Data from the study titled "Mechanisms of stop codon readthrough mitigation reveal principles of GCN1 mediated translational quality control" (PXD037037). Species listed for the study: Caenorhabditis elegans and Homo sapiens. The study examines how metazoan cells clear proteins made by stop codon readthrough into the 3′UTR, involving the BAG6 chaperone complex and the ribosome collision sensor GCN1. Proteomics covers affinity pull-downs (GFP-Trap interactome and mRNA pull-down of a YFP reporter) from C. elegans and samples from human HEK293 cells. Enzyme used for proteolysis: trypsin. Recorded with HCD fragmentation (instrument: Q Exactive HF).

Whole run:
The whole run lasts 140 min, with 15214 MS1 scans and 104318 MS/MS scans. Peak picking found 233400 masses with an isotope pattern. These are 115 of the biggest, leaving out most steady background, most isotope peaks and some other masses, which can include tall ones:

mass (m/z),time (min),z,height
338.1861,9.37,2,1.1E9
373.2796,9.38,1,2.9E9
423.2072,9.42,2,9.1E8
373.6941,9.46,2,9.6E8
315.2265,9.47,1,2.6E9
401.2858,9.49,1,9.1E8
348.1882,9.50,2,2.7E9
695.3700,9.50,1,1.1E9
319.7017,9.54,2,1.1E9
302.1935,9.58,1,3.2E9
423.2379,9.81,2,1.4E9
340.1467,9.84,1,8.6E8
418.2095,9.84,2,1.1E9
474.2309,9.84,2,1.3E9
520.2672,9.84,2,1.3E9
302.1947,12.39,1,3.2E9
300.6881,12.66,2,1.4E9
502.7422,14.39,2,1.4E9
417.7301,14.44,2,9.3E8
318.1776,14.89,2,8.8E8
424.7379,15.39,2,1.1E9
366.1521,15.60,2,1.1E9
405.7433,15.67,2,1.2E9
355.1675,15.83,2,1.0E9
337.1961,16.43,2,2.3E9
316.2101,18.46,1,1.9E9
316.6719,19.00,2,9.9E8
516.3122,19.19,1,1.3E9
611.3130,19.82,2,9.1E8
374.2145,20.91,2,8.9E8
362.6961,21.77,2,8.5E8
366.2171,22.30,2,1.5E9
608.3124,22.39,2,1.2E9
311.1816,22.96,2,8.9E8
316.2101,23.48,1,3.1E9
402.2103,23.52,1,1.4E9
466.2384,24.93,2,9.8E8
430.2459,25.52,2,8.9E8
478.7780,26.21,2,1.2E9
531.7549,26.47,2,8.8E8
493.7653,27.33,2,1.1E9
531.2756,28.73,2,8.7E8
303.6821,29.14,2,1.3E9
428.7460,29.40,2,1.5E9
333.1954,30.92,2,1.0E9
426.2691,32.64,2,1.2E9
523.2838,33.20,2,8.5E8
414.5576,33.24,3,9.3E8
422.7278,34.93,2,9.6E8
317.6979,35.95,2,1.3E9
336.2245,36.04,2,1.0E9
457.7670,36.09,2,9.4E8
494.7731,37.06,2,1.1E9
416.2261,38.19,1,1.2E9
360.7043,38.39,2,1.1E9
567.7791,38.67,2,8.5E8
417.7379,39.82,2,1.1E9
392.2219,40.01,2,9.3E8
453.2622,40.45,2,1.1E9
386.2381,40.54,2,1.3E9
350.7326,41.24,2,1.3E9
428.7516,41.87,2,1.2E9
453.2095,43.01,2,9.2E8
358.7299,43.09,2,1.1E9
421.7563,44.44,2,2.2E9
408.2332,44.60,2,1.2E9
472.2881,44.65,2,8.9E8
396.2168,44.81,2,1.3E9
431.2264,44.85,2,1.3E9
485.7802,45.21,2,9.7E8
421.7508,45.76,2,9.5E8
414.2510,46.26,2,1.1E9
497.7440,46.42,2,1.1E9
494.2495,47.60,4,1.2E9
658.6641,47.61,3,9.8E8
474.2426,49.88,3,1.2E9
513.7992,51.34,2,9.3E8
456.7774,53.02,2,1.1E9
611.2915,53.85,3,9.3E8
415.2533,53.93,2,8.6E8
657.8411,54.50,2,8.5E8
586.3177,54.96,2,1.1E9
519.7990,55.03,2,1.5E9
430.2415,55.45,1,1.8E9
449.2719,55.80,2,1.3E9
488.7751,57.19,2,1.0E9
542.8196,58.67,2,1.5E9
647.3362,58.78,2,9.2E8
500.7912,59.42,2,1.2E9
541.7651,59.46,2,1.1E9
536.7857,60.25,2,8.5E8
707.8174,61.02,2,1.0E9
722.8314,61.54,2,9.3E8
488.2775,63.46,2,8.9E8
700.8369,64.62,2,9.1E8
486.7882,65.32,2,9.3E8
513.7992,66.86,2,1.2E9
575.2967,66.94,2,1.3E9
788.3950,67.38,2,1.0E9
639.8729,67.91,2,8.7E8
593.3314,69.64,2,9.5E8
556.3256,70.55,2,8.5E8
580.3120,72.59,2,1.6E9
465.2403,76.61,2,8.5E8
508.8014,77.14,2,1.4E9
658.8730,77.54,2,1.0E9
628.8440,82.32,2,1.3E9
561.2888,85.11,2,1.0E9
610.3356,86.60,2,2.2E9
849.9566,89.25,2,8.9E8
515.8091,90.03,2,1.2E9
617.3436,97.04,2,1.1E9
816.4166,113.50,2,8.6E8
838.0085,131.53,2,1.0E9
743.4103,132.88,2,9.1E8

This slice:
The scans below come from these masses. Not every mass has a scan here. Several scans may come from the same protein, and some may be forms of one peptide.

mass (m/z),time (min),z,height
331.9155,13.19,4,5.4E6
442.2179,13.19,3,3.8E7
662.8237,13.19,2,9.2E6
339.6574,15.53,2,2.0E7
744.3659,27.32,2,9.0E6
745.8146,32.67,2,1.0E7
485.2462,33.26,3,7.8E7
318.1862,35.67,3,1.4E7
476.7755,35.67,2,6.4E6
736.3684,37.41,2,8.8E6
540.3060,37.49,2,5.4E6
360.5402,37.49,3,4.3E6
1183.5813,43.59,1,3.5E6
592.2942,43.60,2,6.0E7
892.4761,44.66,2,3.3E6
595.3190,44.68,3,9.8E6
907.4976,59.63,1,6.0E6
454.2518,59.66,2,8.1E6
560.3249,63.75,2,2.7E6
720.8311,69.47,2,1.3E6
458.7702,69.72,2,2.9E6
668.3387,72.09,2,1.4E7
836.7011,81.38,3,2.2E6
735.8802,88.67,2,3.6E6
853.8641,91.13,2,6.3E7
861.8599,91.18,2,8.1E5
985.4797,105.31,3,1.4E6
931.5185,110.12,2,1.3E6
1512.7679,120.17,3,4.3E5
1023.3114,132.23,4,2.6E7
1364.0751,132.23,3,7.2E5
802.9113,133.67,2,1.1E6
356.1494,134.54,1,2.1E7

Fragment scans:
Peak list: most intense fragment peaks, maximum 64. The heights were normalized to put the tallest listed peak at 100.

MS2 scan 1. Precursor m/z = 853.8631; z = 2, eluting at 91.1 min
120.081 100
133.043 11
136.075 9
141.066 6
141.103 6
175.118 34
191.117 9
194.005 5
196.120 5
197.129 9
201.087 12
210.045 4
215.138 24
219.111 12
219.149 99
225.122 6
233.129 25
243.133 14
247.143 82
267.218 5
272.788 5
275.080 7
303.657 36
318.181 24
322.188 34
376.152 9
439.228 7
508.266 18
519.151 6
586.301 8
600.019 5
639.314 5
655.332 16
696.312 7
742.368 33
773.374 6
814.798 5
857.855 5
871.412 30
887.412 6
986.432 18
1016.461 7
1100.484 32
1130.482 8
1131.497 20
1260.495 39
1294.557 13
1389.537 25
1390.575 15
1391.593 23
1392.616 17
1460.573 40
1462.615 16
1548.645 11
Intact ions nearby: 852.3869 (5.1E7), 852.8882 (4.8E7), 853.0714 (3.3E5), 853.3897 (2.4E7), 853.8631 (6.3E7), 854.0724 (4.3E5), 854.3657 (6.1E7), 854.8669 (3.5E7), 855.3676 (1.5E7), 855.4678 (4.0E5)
Possible sequences:
1) VFAEC(+57.02)NDESFWFR (99%)
Source protein: OCIA domain-containing protein 1 (OCIAD1, Q9NX40, Homo sapiens)
Interpreted peaks:
120.081 F immonium
133.043 C(cam) immonium
175.118 y_1
191.117 int FA-CO
201.087 int AE
219.111 int FA
219.149 a_2
247.143 b_2
275.080 int C(+57.02)N
318.181 b_3
322.188 y_2
508.266 y_3
519.151 int EC(+57.02)ND
655.332 y_4
742.368 y_5
871.412 y_6
986.432 y_7
1100.484 y_8
1260.495 y_9
1389.537 y_10
1460.573 y_11

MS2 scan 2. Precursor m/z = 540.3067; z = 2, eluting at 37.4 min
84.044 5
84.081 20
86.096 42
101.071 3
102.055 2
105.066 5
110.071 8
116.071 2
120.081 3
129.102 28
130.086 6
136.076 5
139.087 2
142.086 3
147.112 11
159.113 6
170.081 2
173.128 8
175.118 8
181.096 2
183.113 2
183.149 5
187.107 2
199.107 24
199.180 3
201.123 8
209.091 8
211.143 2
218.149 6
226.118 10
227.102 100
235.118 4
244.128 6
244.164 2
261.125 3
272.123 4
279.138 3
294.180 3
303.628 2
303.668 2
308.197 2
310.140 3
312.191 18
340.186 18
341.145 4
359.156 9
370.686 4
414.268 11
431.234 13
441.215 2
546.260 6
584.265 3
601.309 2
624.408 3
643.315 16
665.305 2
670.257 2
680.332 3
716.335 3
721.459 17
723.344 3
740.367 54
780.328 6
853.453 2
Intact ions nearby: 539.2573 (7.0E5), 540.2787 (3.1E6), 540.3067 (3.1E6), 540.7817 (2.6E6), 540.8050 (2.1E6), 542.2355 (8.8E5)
Possible sequences:
1) DKDPPIPVAK (99%)
Source protein: Protein disulfide-isomerase A4 (PDIA4, P13667, Homo sapiens)
Interpreted peaks:
84.081 K-NH3 immonium
86.096 L/I immonium
129.102 y_1-H2O
130.086 y_1-NH3
147.112 y_1
183.149 int PI-CO
201.123 y_2-NH3
211.143 int PI
218.149 y_2
226.118 b_2-H2O
227.102 b_2-NH3
244.128 b_2
308.197 int PPI
310.140 int DPP
341.145 b_3-H2O
359.156 b_3
414.268 y_4
624.408 y_6
721.459 y_7

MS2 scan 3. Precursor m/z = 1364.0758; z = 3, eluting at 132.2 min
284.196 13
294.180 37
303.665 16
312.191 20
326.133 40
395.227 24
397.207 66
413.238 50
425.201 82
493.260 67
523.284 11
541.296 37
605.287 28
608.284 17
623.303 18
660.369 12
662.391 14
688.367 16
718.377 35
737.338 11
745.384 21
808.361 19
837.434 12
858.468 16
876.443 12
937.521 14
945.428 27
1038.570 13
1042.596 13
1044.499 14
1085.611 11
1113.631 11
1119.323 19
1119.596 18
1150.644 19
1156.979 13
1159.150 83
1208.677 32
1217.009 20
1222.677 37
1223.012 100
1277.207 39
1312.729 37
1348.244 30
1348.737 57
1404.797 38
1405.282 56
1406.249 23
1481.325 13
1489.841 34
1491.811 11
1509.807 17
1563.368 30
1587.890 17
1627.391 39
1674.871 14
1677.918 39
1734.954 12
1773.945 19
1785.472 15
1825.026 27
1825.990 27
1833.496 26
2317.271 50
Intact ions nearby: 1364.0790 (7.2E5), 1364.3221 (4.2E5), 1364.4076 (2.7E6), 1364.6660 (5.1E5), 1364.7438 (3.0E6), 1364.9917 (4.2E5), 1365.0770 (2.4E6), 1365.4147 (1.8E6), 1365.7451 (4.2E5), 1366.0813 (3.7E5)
Possible sequences:
1) (-17.03)-QVDVPTLTGAFGILAAHVPTLQVLRPGLVVVHAEDGTTSK (99%)
Source protein: ATP synthase F(1) complex subunit delta, mitochondrial (ATP5F1D, P30049, Homo sapiens)
Interpreted peaks:
284.196 int GIL
294.180 int PTL-H2O
312.191 int PTL
326.133 b_3
397.207 a_4
413.238 int PTLT
425.201 b_4
493.260 y_5
541.296 int PTLTGA
605.287 b_6-H2O
608.284 y_6
623.303 b_6
718.377 b_7-H2O
737.338 y_7
808.361 y_8
837.434 b_8
876.443 b_9-H2O
945.428 y_9
1044.499 y_10
1150.644 y_22-NH3++
1159.150 y_22++
1208.677 y_23++
1277.207 y_24++
1312.729 y_25++
1348.244 y_26++
1348.737 y_26++ 13C
1404.797 y_27++
1481.325 y_29-NH3++
1489.841 y_29++
1509.807 y_15
1563.368 y_30++
1627.391 y_32++
1674.871 b_17
1677.918 y_33++
1773.945 b_18
1825.026 y_36-NH3++
1833.496 y_36++
2317.271 y_22

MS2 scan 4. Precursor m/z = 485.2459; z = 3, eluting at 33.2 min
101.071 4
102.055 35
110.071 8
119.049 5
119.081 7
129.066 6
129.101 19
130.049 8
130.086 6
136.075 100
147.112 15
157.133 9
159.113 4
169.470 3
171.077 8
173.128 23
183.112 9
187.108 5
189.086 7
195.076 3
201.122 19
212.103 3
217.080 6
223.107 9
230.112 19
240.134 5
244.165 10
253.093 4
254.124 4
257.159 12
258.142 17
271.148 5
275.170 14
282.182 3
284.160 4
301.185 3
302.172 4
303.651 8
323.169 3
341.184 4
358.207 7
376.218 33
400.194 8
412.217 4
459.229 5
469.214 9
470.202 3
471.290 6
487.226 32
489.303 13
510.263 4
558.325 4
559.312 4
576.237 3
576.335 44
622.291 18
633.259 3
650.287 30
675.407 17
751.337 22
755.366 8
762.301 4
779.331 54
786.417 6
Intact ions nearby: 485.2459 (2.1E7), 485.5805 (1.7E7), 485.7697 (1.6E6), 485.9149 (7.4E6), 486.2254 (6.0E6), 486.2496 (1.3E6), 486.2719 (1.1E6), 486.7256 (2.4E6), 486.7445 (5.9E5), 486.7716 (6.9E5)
Possible sequences:
1) NRESYEVSLTQK (99%)
Source protein: OCIA domain-containing protein 1 (OCIAD1, Q9NX40, Homo sapiens)
Interpreted peaks:
101.071 Q immonium
102.055 E immonium
129.101 y_1-H2O
130.086 y_1-NH3
136.075 Y immonium
147.112 y_1
159.113 int VS-CO
173.128 int SL-CO
183.112 int SL-H2O
187.108 int VS
189.086 int ES-CO
201.122 int SL
212.103 int TQ-H2O
217.080 int ES
230.112 int TQ
254.124 b_2-NH3
257.159 y_2-H2O
258.142 y_2-NH3
271.148 b_2
275.170 y_2
284.160 int SLT-H2O
302.172 int SLT
358.207 y_3-H2O
376.218 y_3
400.194 b_3
459.229 a_4
469.214 b_4-H2O
470.202 b_4-NH3
471.290 y_4-H2O
487.226 b_4
489.303 y_4
558.325 y_5-H2O
559.312 y_5-NH3
576.335 y_5
622.291 a_5
633.259 b_5-NH3
650.287 b_5
675.407 y_6
751.337 a_6
762.301 b_6-NH3
779.331 b_6

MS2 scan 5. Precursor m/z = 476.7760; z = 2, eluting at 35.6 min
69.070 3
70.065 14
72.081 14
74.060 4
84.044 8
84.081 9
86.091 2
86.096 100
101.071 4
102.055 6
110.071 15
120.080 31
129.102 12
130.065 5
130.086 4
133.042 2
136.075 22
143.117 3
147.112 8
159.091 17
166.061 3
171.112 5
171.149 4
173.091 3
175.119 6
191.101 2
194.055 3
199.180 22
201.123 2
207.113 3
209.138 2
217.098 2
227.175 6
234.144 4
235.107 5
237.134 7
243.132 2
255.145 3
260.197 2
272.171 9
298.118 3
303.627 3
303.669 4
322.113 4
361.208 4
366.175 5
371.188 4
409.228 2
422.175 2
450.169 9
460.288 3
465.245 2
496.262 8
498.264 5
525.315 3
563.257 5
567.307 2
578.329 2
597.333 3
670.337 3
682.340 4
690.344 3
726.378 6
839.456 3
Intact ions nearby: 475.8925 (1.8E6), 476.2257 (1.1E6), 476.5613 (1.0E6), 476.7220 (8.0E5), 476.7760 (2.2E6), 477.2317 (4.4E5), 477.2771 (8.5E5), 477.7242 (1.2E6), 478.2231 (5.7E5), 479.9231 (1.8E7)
Possible sequences:
1) ILEVHVDK (99%)
Source protein: DnaJ homolog subfamily A member 2 (DNAJA2, O60884, Homo sapiens)
Interpreted peaks:
72.081 V immonium
84.044 E-H2O immonium
84.081 K-NH3 immonium
86.096 L/I immonium
102.055 E immonium
110.071 H immonium
129.102 y_1-H2O
130.086 y_1-NH3
147.112 y_1
199.180 a_2
227.175 b_2
361.208 y_3
366.175 int EVH
465.245 int EVHV
498.264 y_4
597.333 y_5
726.378 y_6
839.456 y_7

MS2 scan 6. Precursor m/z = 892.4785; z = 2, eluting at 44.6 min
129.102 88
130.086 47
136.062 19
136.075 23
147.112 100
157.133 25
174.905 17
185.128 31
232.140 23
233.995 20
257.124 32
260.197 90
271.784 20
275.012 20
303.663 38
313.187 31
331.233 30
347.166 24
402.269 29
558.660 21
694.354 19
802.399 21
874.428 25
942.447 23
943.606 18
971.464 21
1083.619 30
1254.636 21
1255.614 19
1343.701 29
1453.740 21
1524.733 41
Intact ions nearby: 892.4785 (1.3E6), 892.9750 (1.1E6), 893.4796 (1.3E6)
Possible sequences:
1) LAQQMENRPSVQAALK (99%)
Source protein: Chromatin target of PRMT1 protein (CHTOP, Q9Y3Y2, Homo sapiens)
Interpreted peaks:
129.102 y_1-H2O
130.086 y_1-NH3
147.112 y_1
157.133 a_2
185.128 b_2
257.124 int QQ
260.197 y_2
313.187 b_3
331.233 y_3
402.269 y_4
971.464 b_8
1083.619 y_10
1254.636 b_11
1343.701 y_12
1453.740 b_13
1524.733 b_14

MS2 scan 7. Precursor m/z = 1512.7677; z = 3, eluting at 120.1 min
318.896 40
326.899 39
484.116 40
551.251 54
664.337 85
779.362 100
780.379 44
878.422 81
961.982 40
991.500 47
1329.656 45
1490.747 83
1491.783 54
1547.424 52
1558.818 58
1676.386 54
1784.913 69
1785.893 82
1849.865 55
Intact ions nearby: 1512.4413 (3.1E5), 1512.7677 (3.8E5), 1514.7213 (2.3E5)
Possible sequences: no reliable match

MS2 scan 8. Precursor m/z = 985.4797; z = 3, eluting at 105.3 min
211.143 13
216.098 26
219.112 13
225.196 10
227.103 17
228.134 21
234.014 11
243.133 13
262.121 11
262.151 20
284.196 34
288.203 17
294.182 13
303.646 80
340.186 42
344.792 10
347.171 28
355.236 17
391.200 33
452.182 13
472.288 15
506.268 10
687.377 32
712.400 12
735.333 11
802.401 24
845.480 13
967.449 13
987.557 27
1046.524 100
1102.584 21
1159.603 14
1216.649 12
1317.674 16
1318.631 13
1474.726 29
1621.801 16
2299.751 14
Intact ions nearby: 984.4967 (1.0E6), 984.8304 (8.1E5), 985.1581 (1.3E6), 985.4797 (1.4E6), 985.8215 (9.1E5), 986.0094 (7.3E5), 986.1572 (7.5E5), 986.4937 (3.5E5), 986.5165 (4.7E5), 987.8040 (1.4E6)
Possible sequences: no confident match

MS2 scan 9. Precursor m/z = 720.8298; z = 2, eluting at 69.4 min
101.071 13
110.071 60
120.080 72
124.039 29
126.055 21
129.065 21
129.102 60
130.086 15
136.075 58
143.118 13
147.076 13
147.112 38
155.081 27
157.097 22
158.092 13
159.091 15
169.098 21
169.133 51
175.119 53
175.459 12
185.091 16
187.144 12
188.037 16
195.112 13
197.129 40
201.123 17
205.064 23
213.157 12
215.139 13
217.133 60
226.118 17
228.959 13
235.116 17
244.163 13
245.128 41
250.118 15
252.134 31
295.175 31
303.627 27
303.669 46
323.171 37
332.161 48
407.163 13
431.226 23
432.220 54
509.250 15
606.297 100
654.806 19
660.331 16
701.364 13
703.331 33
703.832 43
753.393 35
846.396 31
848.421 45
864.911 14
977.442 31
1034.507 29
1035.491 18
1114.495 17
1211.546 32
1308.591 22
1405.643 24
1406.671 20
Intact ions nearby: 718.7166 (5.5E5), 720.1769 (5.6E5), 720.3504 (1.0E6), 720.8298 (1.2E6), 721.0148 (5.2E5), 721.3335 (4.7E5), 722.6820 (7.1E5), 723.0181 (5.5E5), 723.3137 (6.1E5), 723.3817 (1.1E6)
Possible sequences:
1) GM(+15.99)TTWELPGGYGR (99%)
Source protein: Membrane-bound transcription factor site-1 protease (MBTPS1, Q14703, Homo sapiens)
Interpreted peaks:
136.075 Y immonium
158.092 y_1-NH3
159.091 W immonium
175.119 y_1
205.064 b_2
407.163 b_4
509.250 y_5
606.297 y_6
848.421 y_8
1034.507 y_9
Probably mixed in: VPFSPGPAPPPHMGELDQER, 3+, precursor 720.02. Ions: b_2 197.129, b_4 431.226, y_3 432.220, y_5 660.331, b_8 753.393, y_7 846.396, y_9 1114.495, y_10 1211.546, y_11 1308.591, y_12 1405.643

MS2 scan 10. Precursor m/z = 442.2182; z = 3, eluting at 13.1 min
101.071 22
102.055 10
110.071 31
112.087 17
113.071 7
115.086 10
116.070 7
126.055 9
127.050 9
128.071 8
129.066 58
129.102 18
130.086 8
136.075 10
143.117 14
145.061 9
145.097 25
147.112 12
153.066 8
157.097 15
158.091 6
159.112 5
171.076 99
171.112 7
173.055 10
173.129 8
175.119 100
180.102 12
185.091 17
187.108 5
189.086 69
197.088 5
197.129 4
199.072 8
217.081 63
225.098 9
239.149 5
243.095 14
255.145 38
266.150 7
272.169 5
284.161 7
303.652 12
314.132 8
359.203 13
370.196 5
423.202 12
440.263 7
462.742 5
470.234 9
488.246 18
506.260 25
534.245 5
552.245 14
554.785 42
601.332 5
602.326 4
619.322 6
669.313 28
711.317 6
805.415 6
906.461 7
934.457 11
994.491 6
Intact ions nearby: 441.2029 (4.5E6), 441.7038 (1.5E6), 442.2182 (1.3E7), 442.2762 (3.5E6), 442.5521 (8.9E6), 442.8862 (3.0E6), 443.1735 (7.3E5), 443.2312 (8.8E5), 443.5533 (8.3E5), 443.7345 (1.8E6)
Possible sequences:
1) TDPSVRPMHER (99%)
Source protein: OCIA domain-containing protein 1 (OCIAD1, Q9NX40, Homo sapiens)
Interpreted peaks:
102.055 E immonium
110.071 H immonium
112.087 R-NH3 immonium
158.091 y_1-NH3
175.119 y_1
189.086 a_2
199.072 b_2-H2O
217.081 b_2
266.150 int PSV-H2O
284.161 int PSV
314.132 b_3
370.196 y_9+++
440.263 int PSVR
462.742 y_7++
506.260 y_8++
554.785 y_9++
669.313 y_5
906.461 y_7-H2O
994.491 y_8-NH3

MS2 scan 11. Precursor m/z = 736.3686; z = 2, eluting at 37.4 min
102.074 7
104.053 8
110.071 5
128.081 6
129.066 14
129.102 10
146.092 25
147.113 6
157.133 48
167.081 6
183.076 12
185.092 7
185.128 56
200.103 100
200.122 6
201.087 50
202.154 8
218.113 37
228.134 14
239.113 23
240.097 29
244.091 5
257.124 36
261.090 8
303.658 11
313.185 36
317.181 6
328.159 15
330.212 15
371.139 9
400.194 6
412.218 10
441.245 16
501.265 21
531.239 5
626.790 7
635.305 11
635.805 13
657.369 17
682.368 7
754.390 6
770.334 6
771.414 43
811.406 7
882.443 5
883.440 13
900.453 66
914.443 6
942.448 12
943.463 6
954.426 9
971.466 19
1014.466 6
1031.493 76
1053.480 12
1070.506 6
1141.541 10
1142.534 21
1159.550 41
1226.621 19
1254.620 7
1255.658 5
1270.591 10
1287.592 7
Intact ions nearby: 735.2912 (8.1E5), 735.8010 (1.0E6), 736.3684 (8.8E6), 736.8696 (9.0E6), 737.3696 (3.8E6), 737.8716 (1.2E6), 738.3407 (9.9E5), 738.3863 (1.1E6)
Relative to scan 6, this peptide measures about 312.22 Da lighter. The peaks in common include that scan's b_2, b_3, b_8 and b_11. Moved by the same mass: scan 6's y_10 to 771.414 (y_7 here), y_12 to 1031.493 (y_9 here).
Possible sequences:
1) LAQQMENRPSVQA (99%)
Source protein: Chromatin target of PRMT1 protein (CHTOP, Q9Y3Y2, Homo sapiens)
Interpreted peaks:
104.053 M immonium
157.133 a_2
167.081 int PS-H2O
185.092 int PS
185.128 b_2
200.103 y_2-H2O
201.087 y_2-NH3
218.113 y_2
228.134 int VQ
244.091 int EN
257.124 int QQ
261.090 int ME
313.185 b_3
317.181 y_3
328.159 int AQQ
400.194 int ENR
412.218 int PSVQ
441.245 b_4
501.265 y_5
635.305 y_11-H2O++
635.805 y_11-H2O++ 13C
657.369 y_6
754.390 y_7-NH3
771.414 y_7
882.443 y_8-H2O
900.453 y_8
971.466 b_8
1014.466 y_9-NH3
1031.493 y_9
1141.541 y_10-H2O
1142.534 y_10-NH3
1159.550 y_10
1226.621 a_11
1254.620 b_11
1270.591 y_11-NH3

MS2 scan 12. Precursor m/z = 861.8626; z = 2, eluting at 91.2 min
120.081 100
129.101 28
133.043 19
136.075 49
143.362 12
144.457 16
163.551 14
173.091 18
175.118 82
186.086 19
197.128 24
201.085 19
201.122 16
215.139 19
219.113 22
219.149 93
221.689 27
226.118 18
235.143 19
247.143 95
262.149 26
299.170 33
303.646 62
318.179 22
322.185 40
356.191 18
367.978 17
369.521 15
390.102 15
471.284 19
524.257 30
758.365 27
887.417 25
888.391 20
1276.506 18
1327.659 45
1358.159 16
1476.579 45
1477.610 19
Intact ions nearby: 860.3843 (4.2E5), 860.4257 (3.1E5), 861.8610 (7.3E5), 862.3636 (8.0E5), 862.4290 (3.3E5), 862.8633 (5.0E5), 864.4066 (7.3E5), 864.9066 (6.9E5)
Against scan 1, the neutral mass is about 16.00 Da heavier. Shared peaks include scan 1's b_2, b_3, y_1 and y_2. Shifted by that mass: that scan's y_3 to 524.257, y_5 to 758.365, y_6 to 887.417, y_9 to 1276.506, y_11 to 1476.579.
Possible sequences:
1) VFAEC(+57.02)NDESFW(+15.99)FR (90%)
Source protein: OCIA domain-containing protein 1 (OCIAD1, Q9NX40, Homo sapiens)
Interpreted peaks:
120.081 F immonium
133.043 C(cam) immonium
173.091 int AE-CO
175.118 y_1
201.085 int AE
219.113 int FA
219.149 a_2
247.143 b_2
318.179 b_3
322.185 y_2
524.257 y_3
758.365 y_5
887.417 y_6
1276.506 y_9
1476.579 y_11

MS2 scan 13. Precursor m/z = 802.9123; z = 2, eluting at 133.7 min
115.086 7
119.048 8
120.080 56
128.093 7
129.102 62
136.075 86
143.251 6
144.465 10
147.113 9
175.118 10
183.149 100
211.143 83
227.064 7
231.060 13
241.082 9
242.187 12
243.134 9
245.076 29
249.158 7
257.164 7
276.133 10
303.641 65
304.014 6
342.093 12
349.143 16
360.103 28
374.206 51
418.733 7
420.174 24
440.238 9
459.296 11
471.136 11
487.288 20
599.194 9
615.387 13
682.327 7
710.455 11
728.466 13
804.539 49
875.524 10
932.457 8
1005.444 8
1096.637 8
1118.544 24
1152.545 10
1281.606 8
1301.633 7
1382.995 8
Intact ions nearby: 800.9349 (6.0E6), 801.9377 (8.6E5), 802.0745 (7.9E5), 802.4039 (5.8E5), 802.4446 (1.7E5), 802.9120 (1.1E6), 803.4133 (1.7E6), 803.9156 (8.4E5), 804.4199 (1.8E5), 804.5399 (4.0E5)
Possible sequences: no confident match

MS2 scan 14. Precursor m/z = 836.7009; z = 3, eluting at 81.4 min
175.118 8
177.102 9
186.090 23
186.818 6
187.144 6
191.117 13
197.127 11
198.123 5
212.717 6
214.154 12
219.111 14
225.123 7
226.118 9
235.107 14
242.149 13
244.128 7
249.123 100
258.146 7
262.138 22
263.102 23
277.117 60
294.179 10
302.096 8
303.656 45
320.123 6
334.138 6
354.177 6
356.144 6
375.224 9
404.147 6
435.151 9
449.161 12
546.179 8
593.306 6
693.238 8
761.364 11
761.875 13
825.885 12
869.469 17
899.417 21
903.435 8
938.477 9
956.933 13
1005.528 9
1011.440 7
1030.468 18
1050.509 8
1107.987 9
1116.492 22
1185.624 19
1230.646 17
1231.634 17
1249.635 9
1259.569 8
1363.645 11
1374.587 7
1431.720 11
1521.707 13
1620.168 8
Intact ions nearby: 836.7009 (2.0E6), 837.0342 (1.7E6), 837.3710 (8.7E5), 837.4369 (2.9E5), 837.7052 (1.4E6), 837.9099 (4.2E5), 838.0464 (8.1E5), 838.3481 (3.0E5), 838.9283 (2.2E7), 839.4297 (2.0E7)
Possible sequences:
1) FEGDFDFESANAQFNREELDK (99%)
Source protein: Protein LSM14 homolog B (LSM14B, Q9BX40, Homo sapiens)
Interpreted peaks:
235.107 int DF-CO
244.128 y_2-H2O
249.123 a_2
262.138 y_2
263.102 int DF
277.117 b_2
302.096 int EGD
320.123 int GDF
334.138 b_3
375.224 y_3
435.151 int GDFD
449.161 b_4
761.364 y_13++
825.885 y_14++
899.417 y_15++
956.933 y_16++
1030.468 y_17++
1050.509 y_8
1107.987 y_19-NH3++
1116.492 y_19++
1363.645 y_11
1521.707 y_13

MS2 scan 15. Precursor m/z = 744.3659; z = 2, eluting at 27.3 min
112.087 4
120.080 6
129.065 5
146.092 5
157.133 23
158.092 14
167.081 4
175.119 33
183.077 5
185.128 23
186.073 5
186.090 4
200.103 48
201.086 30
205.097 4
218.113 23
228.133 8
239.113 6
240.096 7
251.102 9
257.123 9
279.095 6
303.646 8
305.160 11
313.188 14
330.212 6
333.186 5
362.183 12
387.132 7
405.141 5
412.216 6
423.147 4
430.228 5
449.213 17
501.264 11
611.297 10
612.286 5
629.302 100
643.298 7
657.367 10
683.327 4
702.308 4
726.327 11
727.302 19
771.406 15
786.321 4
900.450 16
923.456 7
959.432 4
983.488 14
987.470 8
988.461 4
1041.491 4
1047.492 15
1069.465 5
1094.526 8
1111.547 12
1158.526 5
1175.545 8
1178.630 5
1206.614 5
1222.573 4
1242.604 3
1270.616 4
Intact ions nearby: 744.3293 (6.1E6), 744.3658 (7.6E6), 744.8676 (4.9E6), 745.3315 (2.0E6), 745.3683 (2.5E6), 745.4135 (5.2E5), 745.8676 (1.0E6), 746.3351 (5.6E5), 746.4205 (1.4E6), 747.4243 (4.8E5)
Against scan 11, this peptide measures about 15.99 Da heavier. Shared peaks include scan 11's b_2, b_3, y_2, y_5, y_6, y_7 and y_8. Moved by the same mass: that scan's b_8 to 987.470, b_11 to 1270.616, y_9 to 1047.492, y_10 to 1175.545.
Possible sequences:
1) LAQQM(+15.99)ENRPSVQA (99%)
Source protein: Chromatin target of PRMT1 protein (CHTOP, Q9Y3Y2, Homo sapiens)
Interpreted peaks:
112.087 R-NH3 immonium
157.133 a_2
185.128 b_2
200.103 y_2-H2O
201.086 y_2-NH3
218.113 y_2
313.188 b_3
387.132 int QM(+15.99)E-H2O
405.141 int QM(+15.99)E
412.216 int PSVQ
501.264 y_5
643.298 y_11-H2O++
657.367 y_6
771.406 y_7
900.450 y_8
983.488 y_9-CH4SO
987.470 b_8
1047.492 y_9
1111.547 y_10-CH4SO
1158.526 y_10-NH3
1175.545 y_10
1206.614 b_11-CH4SO
1270.616 b_11

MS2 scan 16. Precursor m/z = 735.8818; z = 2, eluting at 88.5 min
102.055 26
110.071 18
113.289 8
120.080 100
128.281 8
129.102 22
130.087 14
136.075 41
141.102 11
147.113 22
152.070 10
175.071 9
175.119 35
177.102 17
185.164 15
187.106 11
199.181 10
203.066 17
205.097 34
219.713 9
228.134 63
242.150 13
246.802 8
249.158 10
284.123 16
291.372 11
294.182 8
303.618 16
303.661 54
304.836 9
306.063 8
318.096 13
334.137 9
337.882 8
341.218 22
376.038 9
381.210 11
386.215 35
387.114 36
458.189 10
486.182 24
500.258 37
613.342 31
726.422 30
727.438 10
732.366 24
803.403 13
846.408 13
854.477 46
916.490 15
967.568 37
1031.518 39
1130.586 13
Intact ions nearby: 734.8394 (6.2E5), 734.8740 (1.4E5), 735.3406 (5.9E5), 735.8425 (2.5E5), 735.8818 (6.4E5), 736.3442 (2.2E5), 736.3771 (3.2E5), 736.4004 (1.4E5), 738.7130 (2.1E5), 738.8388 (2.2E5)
Possible sequences:
1) SDDSVIQLLNPNR (99%)
Source protein: Cell adhesion molecule 1 (CADM1, Q9BY67, Homo sapiens)
Interpreted peaks:
175.071 a_2
175.119 y_1
203.066 b_2
318.096 b_3
341.218 int VIQ
386.215 y_3
387.114 b_4-H2O
486.182 b_5-H2O
500.258 y_4
613.342 y_5
726.422 y_6
854.477 y_7
967.568 y_8

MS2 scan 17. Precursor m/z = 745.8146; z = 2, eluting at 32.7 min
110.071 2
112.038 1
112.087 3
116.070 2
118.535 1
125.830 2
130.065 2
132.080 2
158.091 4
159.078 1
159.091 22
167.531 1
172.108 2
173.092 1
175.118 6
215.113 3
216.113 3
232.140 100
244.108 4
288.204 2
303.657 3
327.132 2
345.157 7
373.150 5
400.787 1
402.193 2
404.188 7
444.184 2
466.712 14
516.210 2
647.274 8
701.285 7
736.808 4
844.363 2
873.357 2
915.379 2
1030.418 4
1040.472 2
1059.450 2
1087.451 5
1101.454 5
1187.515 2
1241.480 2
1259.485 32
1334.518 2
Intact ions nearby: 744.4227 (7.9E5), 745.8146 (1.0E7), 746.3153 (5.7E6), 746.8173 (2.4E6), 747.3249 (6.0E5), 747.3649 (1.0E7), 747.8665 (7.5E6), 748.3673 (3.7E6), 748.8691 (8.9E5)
Possible sequences:
1) (+42.01)-SGWADERGGEGDGR (99%)
Source protein: Serine/arginine-rich splicing factor 9 (SRSF9, Q13242, Homo sapiens)
Interpreted peaks:
112.087 R-NH3 immonium
158.091 y_1-NH3
159.078 a_2
159.091 W immonium
175.118 y_1
215.113 y_2-NH3
216.113 int GW-CO
232.140 y_2
244.108 int GW
345.157 a_3
373.150 b_3
402.193 y_8++
404.188 y_4
444.184 b_4
466.712 y_9++
516.210 y_5-NH3
647.274 y_7
736.808 p-H2O++
844.363 b_7
915.379 y_9-NH3
1030.418 y_10-NH3
1059.450 a_10
1087.451 b_10
1101.454 y_11-NH3
1241.480 b_12-H2O
1259.485 b_12

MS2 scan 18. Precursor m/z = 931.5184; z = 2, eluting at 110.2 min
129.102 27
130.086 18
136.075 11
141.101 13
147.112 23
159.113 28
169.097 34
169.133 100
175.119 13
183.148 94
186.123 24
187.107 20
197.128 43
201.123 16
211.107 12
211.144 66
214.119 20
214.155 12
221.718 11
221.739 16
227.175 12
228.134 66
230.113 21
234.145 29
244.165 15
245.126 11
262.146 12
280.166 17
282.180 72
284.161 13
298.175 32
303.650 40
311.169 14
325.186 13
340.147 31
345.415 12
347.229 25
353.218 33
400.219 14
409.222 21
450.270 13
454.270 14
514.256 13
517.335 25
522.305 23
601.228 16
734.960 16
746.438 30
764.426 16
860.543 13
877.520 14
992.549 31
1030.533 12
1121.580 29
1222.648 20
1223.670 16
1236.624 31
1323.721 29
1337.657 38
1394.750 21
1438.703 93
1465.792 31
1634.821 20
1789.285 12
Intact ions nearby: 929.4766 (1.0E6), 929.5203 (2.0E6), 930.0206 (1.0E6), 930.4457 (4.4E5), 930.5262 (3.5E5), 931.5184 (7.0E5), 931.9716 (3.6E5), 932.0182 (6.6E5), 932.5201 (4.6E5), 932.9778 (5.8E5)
Possible sequences:
1) SVPLAATSM(+31.99)LITQGLISK (90%)
Source protein: OCIA domain-containing protein 1 (OCIAD1, Q9NX40, Homo sapiens)
Interpreted peaks:
129.102 y_1-H2O
130.086 y_1-NH3
147.112 y_1
159.113 a_2
169.097 b_2-H2O
187.107 b_2
234.145 y_2
282.180 int PLA
284.161 b_3
347.229 y_3
353.218 int PLAA
400.219 int ITQG
450.270 b_5-H2O
517.335 y_5
746.438 y_7
1323.721 y_12
1394.750 y_13
1465.792 y_14

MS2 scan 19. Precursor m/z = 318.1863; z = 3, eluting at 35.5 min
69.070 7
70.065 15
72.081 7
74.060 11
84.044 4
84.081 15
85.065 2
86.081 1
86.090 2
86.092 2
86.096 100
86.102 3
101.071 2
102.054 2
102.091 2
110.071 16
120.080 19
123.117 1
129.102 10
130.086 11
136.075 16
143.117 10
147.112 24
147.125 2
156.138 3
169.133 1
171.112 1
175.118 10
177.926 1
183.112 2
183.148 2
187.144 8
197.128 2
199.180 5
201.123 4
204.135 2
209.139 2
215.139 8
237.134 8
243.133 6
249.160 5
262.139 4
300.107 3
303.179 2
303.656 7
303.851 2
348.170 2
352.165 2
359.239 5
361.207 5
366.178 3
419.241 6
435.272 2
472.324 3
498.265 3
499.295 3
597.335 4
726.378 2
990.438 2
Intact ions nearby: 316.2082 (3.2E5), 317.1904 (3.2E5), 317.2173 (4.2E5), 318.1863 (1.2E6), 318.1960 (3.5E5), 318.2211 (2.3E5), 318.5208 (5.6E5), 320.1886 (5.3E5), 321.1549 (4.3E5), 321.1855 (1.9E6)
The same neutral mass as scan 5, in a different charge state and at about the same time. Shared peaks include that scan's y_1, y_3, y_4, y_5 and y_6.
Possible sequences:
1) ILEVHVDK (99%)
Source protein: DnaJ homolog subfamily A member 2 (DNAJA2, O60884, Homo sapiens)
Interpreted peaks:
72.081 V immonium
74.060 y_1++
84.044 E-H2O immonium
84.081 K-NH3 immonium
86.096 L/I immonium
102.054 E immonium
110.071 H immonium
129.102 y_1-H2O
130.086 y_1-NH3
147.112 y_1
199.180 a_2
209.139 int VH-CO
215.139 int LE-CO
237.134 int VH
243.133 int LE
262.139 y_2
361.207 y_3
366.178 int EVH
498.265 y_4
597.335 y_5
726.378 y_6

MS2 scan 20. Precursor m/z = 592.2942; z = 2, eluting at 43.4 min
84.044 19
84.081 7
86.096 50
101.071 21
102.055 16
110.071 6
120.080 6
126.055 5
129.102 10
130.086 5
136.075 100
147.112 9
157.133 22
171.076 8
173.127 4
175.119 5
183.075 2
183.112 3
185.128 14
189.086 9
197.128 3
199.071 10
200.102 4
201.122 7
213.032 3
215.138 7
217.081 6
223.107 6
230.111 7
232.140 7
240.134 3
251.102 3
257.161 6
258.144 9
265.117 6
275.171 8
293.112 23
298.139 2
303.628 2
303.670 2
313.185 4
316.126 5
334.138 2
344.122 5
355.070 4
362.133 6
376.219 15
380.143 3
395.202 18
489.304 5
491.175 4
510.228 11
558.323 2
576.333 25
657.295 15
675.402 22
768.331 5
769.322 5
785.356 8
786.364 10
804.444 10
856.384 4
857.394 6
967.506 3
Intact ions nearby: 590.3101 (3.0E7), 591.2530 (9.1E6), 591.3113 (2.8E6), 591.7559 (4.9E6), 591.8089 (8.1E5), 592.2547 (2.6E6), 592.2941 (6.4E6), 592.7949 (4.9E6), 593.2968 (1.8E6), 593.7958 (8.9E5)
Compared with scan 4, this peptide measures about 270.14 Da lighter. Shared peaks include that scan's y_1, y_2, y_3, y_4, y_5 and y_6. Shifted by that mass: scan 4's b_4 to 217.081 (b_2 here), b_5 to 380.143 (b_3 here).
Possible sequences:
1) ESYEVSLTQK (99%)
Source protein: OCIA domain-containing protein 1 (OCIAD1, Q9NX40, Homo sapiens)
Interpreted peaks:
84.044 E-H2O immonium
84.081 K-NH3 immonium
86.096 L/I immonium
101.071 Q immonium
102.055 a_1
129.102 y_1-H2O
130.086 y_1-NH3
136.075 Y immonium
147.112 y_1
173.127 int SL-CO
183.112 int SL-H2O
189.086 a_2
197.128 int LT-H2O
199.071 b_2-H2O
201.122 int SL
215.138 int LT
217.081 b_2
223.107 int SY-CO
230.111 int TQ
251.102 int SY
257.161 y_2-H2O
258.144 y_2-NH3
265.117 int YE-CO
275.171 y_2
293.112 int YE
362.133 b_3-H2O
376.219 y_3
380.143 b_3
489.304 y_4
491.175 b_4-H2O
558.323 y_5-H2O
576.333 y_5
675.402 y_6
804.444 y_7
967.506 y_8

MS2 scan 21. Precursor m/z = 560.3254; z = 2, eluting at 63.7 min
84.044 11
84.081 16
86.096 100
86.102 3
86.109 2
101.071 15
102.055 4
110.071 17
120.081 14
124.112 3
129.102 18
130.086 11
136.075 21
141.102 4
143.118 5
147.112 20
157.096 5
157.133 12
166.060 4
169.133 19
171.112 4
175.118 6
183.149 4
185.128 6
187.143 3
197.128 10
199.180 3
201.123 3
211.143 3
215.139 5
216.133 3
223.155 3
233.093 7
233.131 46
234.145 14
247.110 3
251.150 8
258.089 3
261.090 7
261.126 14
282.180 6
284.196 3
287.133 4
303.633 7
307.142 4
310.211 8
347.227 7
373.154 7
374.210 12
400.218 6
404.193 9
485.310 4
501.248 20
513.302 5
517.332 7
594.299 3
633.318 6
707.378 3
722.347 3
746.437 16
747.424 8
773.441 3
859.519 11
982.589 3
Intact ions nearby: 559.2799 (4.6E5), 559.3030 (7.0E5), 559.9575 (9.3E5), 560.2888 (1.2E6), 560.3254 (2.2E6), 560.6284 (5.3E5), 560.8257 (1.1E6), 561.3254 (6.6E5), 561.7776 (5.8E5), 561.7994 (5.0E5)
Compared with scan 18, this peptide measures about 742.39 Da lighter. Recurring here: that scan's y_1, y_2, y_3, y_5 and y_7.
Possible sequences:
1) M(+15.99)LITQGLISK (99%)
Source protein: OCIA domain-containing protein 1 (OCIAD1, Q9NX40, Homo sapiens)
Interpreted peaks:
84.044 Q-NH3 immonium
84.081 K-NH3 immonium
86.096 L/I immonium
101.071 Q immonium
129.102 y_1-H2O
130.086 y_1-NH3
143.118 int GL-CO
147.112 y_1
171.112 int GL
187.143 int IT-CO
197.128 b_2-CH4SO
201.123 int IS
215.139 int IT
216.133 y_2-H2O
233.131 a_2
234.145 y_2
261.126 b_2
284.196 int GLI
287.133 int TQG
310.211 b_3-CH4SO
347.227 y_3
374.210 b_3
400.218 int ITQG
517.332 y_5
746.437 y_7
859.519 y_8

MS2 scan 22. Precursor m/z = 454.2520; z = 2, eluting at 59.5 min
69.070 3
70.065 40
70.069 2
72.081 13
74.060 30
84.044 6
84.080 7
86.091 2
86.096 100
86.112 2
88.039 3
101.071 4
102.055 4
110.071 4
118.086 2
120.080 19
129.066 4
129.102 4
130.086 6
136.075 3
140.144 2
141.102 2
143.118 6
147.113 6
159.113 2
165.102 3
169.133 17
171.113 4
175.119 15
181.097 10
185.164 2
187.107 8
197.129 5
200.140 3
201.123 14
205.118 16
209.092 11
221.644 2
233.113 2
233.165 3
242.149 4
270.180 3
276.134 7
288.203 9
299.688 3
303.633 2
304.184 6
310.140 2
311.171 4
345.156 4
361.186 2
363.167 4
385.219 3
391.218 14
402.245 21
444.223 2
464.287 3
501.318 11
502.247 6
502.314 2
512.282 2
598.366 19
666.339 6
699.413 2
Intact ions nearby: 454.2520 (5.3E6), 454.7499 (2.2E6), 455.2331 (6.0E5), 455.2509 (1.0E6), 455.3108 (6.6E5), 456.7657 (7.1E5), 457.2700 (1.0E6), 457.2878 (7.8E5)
Possible sequences:
1) (-17.03)-QPTPVNIR (99%)
Source protein: Chromatin target of PRMT1 protein (CHTOP, Q9Y3Y2, Homo sapiens)
Interpreted peaks:
70.065 P immonium
72.081 V immonium
74.060 T immonium
84.044 a_1
86.096 L/I immonium
101.071 Q immonium
169.133 int PV-CO
175.119 y_1
181.097 a_2
197.129 int PV
209.092 b_2
288.203 y_2
299.688 y_5++
310.140 b_3
311.171 int PVN
385.219 y_3-NH3
402.245 y_3
501.318 y_4
598.366 y_5
699.413 y_6

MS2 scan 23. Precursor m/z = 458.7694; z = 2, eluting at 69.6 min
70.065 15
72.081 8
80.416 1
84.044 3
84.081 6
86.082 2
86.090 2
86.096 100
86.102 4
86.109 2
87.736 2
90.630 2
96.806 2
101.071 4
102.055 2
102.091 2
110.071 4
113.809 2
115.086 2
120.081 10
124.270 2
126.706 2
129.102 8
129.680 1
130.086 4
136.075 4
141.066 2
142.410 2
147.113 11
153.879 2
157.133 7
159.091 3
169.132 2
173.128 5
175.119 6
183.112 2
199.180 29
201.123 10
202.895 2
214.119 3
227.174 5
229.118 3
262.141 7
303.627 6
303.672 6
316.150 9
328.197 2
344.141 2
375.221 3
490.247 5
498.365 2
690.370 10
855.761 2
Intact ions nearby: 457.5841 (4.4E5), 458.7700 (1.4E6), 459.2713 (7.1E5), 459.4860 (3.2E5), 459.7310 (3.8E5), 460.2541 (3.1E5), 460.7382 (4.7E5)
Possible sequences:
1) LLSIDLDK (95%)
Source protein: Membrane-bound transcription factor site-1 protease (MBTPS1, Q14703, Homo sapiens)
Interpreted peaks:
84.081 K-NH3 immonium
86.096 L/I immonium
129.102 y_1-H2O
130.086 y_1-NH3
147.113 y_1
173.128 int LS-CO
183.112 int LS-H2O
199.180 a_2
201.123 int LS
227.174 b_2
229.118 int ID
262.141 y_2
316.150 int SID
375.221 y_3
490.247 y_4
690.370 y_6

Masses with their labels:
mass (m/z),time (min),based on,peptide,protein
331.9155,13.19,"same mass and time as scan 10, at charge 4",TDPSVRPMHER,OCIAD1
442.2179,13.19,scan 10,TDPSVRPMHER,OCIAD1
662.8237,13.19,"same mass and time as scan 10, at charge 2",TDPSVRPMHER,OCIAD1
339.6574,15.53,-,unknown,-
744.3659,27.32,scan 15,LAQQM(+15.99)ENRPSVQA,CHTOP
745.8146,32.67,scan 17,(+42.01)-SGWADERGGEGDGR,SRSF9
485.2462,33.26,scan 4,NRESYEVSLTQK,OCIAD1
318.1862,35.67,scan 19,ILEVHVDK,DNAJA2
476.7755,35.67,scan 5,ILEVHVDK,DNAJA2
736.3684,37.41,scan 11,LAQQMENRPSVQA,CHTOP
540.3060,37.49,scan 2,DKDPPIPVAK,PDIA4
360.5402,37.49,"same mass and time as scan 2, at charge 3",DKDPPIPVAK,PDIA4
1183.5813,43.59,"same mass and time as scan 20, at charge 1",ESYEVSLTQK,OCIAD1
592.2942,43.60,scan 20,ESYEVSLTQK,OCIAD1
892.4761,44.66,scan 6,LAQQMENRPSVQAALK,CHTOP
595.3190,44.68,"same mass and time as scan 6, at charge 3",LAQQMENRPSVQAALK,CHTOP
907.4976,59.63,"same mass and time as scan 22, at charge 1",(-17.03)-QPTPVNIR,CHTOP
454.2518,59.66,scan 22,(-17.03)-QPTPVNIR,CHTOP
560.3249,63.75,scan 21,M(+15.99)LITQGLISK,OCIAD1
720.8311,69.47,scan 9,GM(+15.99)TTWELPGGYGR,MBTPS1
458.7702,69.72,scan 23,LLSIDLDK,MBTPS1
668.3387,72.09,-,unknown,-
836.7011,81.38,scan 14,FEGDFDFESANAQFNREELDK,LSM14B
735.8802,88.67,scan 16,SDDSVIQLLNPNR,CADM1
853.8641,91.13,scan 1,VFAEC(+57.02)NDESFWFR,OCIAD1
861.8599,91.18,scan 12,VFAEC(+57.02)NDESFW(+15.99)FR,OCIAD1
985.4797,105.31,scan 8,unknown,-
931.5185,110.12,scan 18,SVPLAATSM(+31.99)LITQGLISK,OCIAD1
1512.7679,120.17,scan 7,unknown,-
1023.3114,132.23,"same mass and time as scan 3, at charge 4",(-17.03)-QVDVPTLTGAFGILAAHVPTLQVLRPGLVVVHAEDGTTSK,ATP5F1D
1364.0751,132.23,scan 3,(-17.03)-QVDVPTLTGAFGILAAHVPTLQVLRPGLVVVHAEDGTTSK,ATP5F1D
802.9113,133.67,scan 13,unknown,-
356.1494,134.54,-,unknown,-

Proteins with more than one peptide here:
- Scans 1, 4, 10, 12, 18, 20 and 21: 6 peptides of OCIA domain-containing protein 1 (OCIAD1, Q9NX40, Homo sapiens). These scans cover residues 34-64 and 206-228 of its 245 residues.
- Scans 6, 11, 15 and 22: 3 peptides of Chromatin target of PRMT1 protein (CHTOP, Q9Y3Y2, Homo sapiens). These scans cover residues 31-38 and 55-70 of its 248 residues.
- Scans 9 and 23: 2 peptides of Membrane-bound transcription factor site-1 protease (MBTPS1, Q14703, Homo sapiens). These scans cover residues 374-386 and 952-959 of its 1052 residues.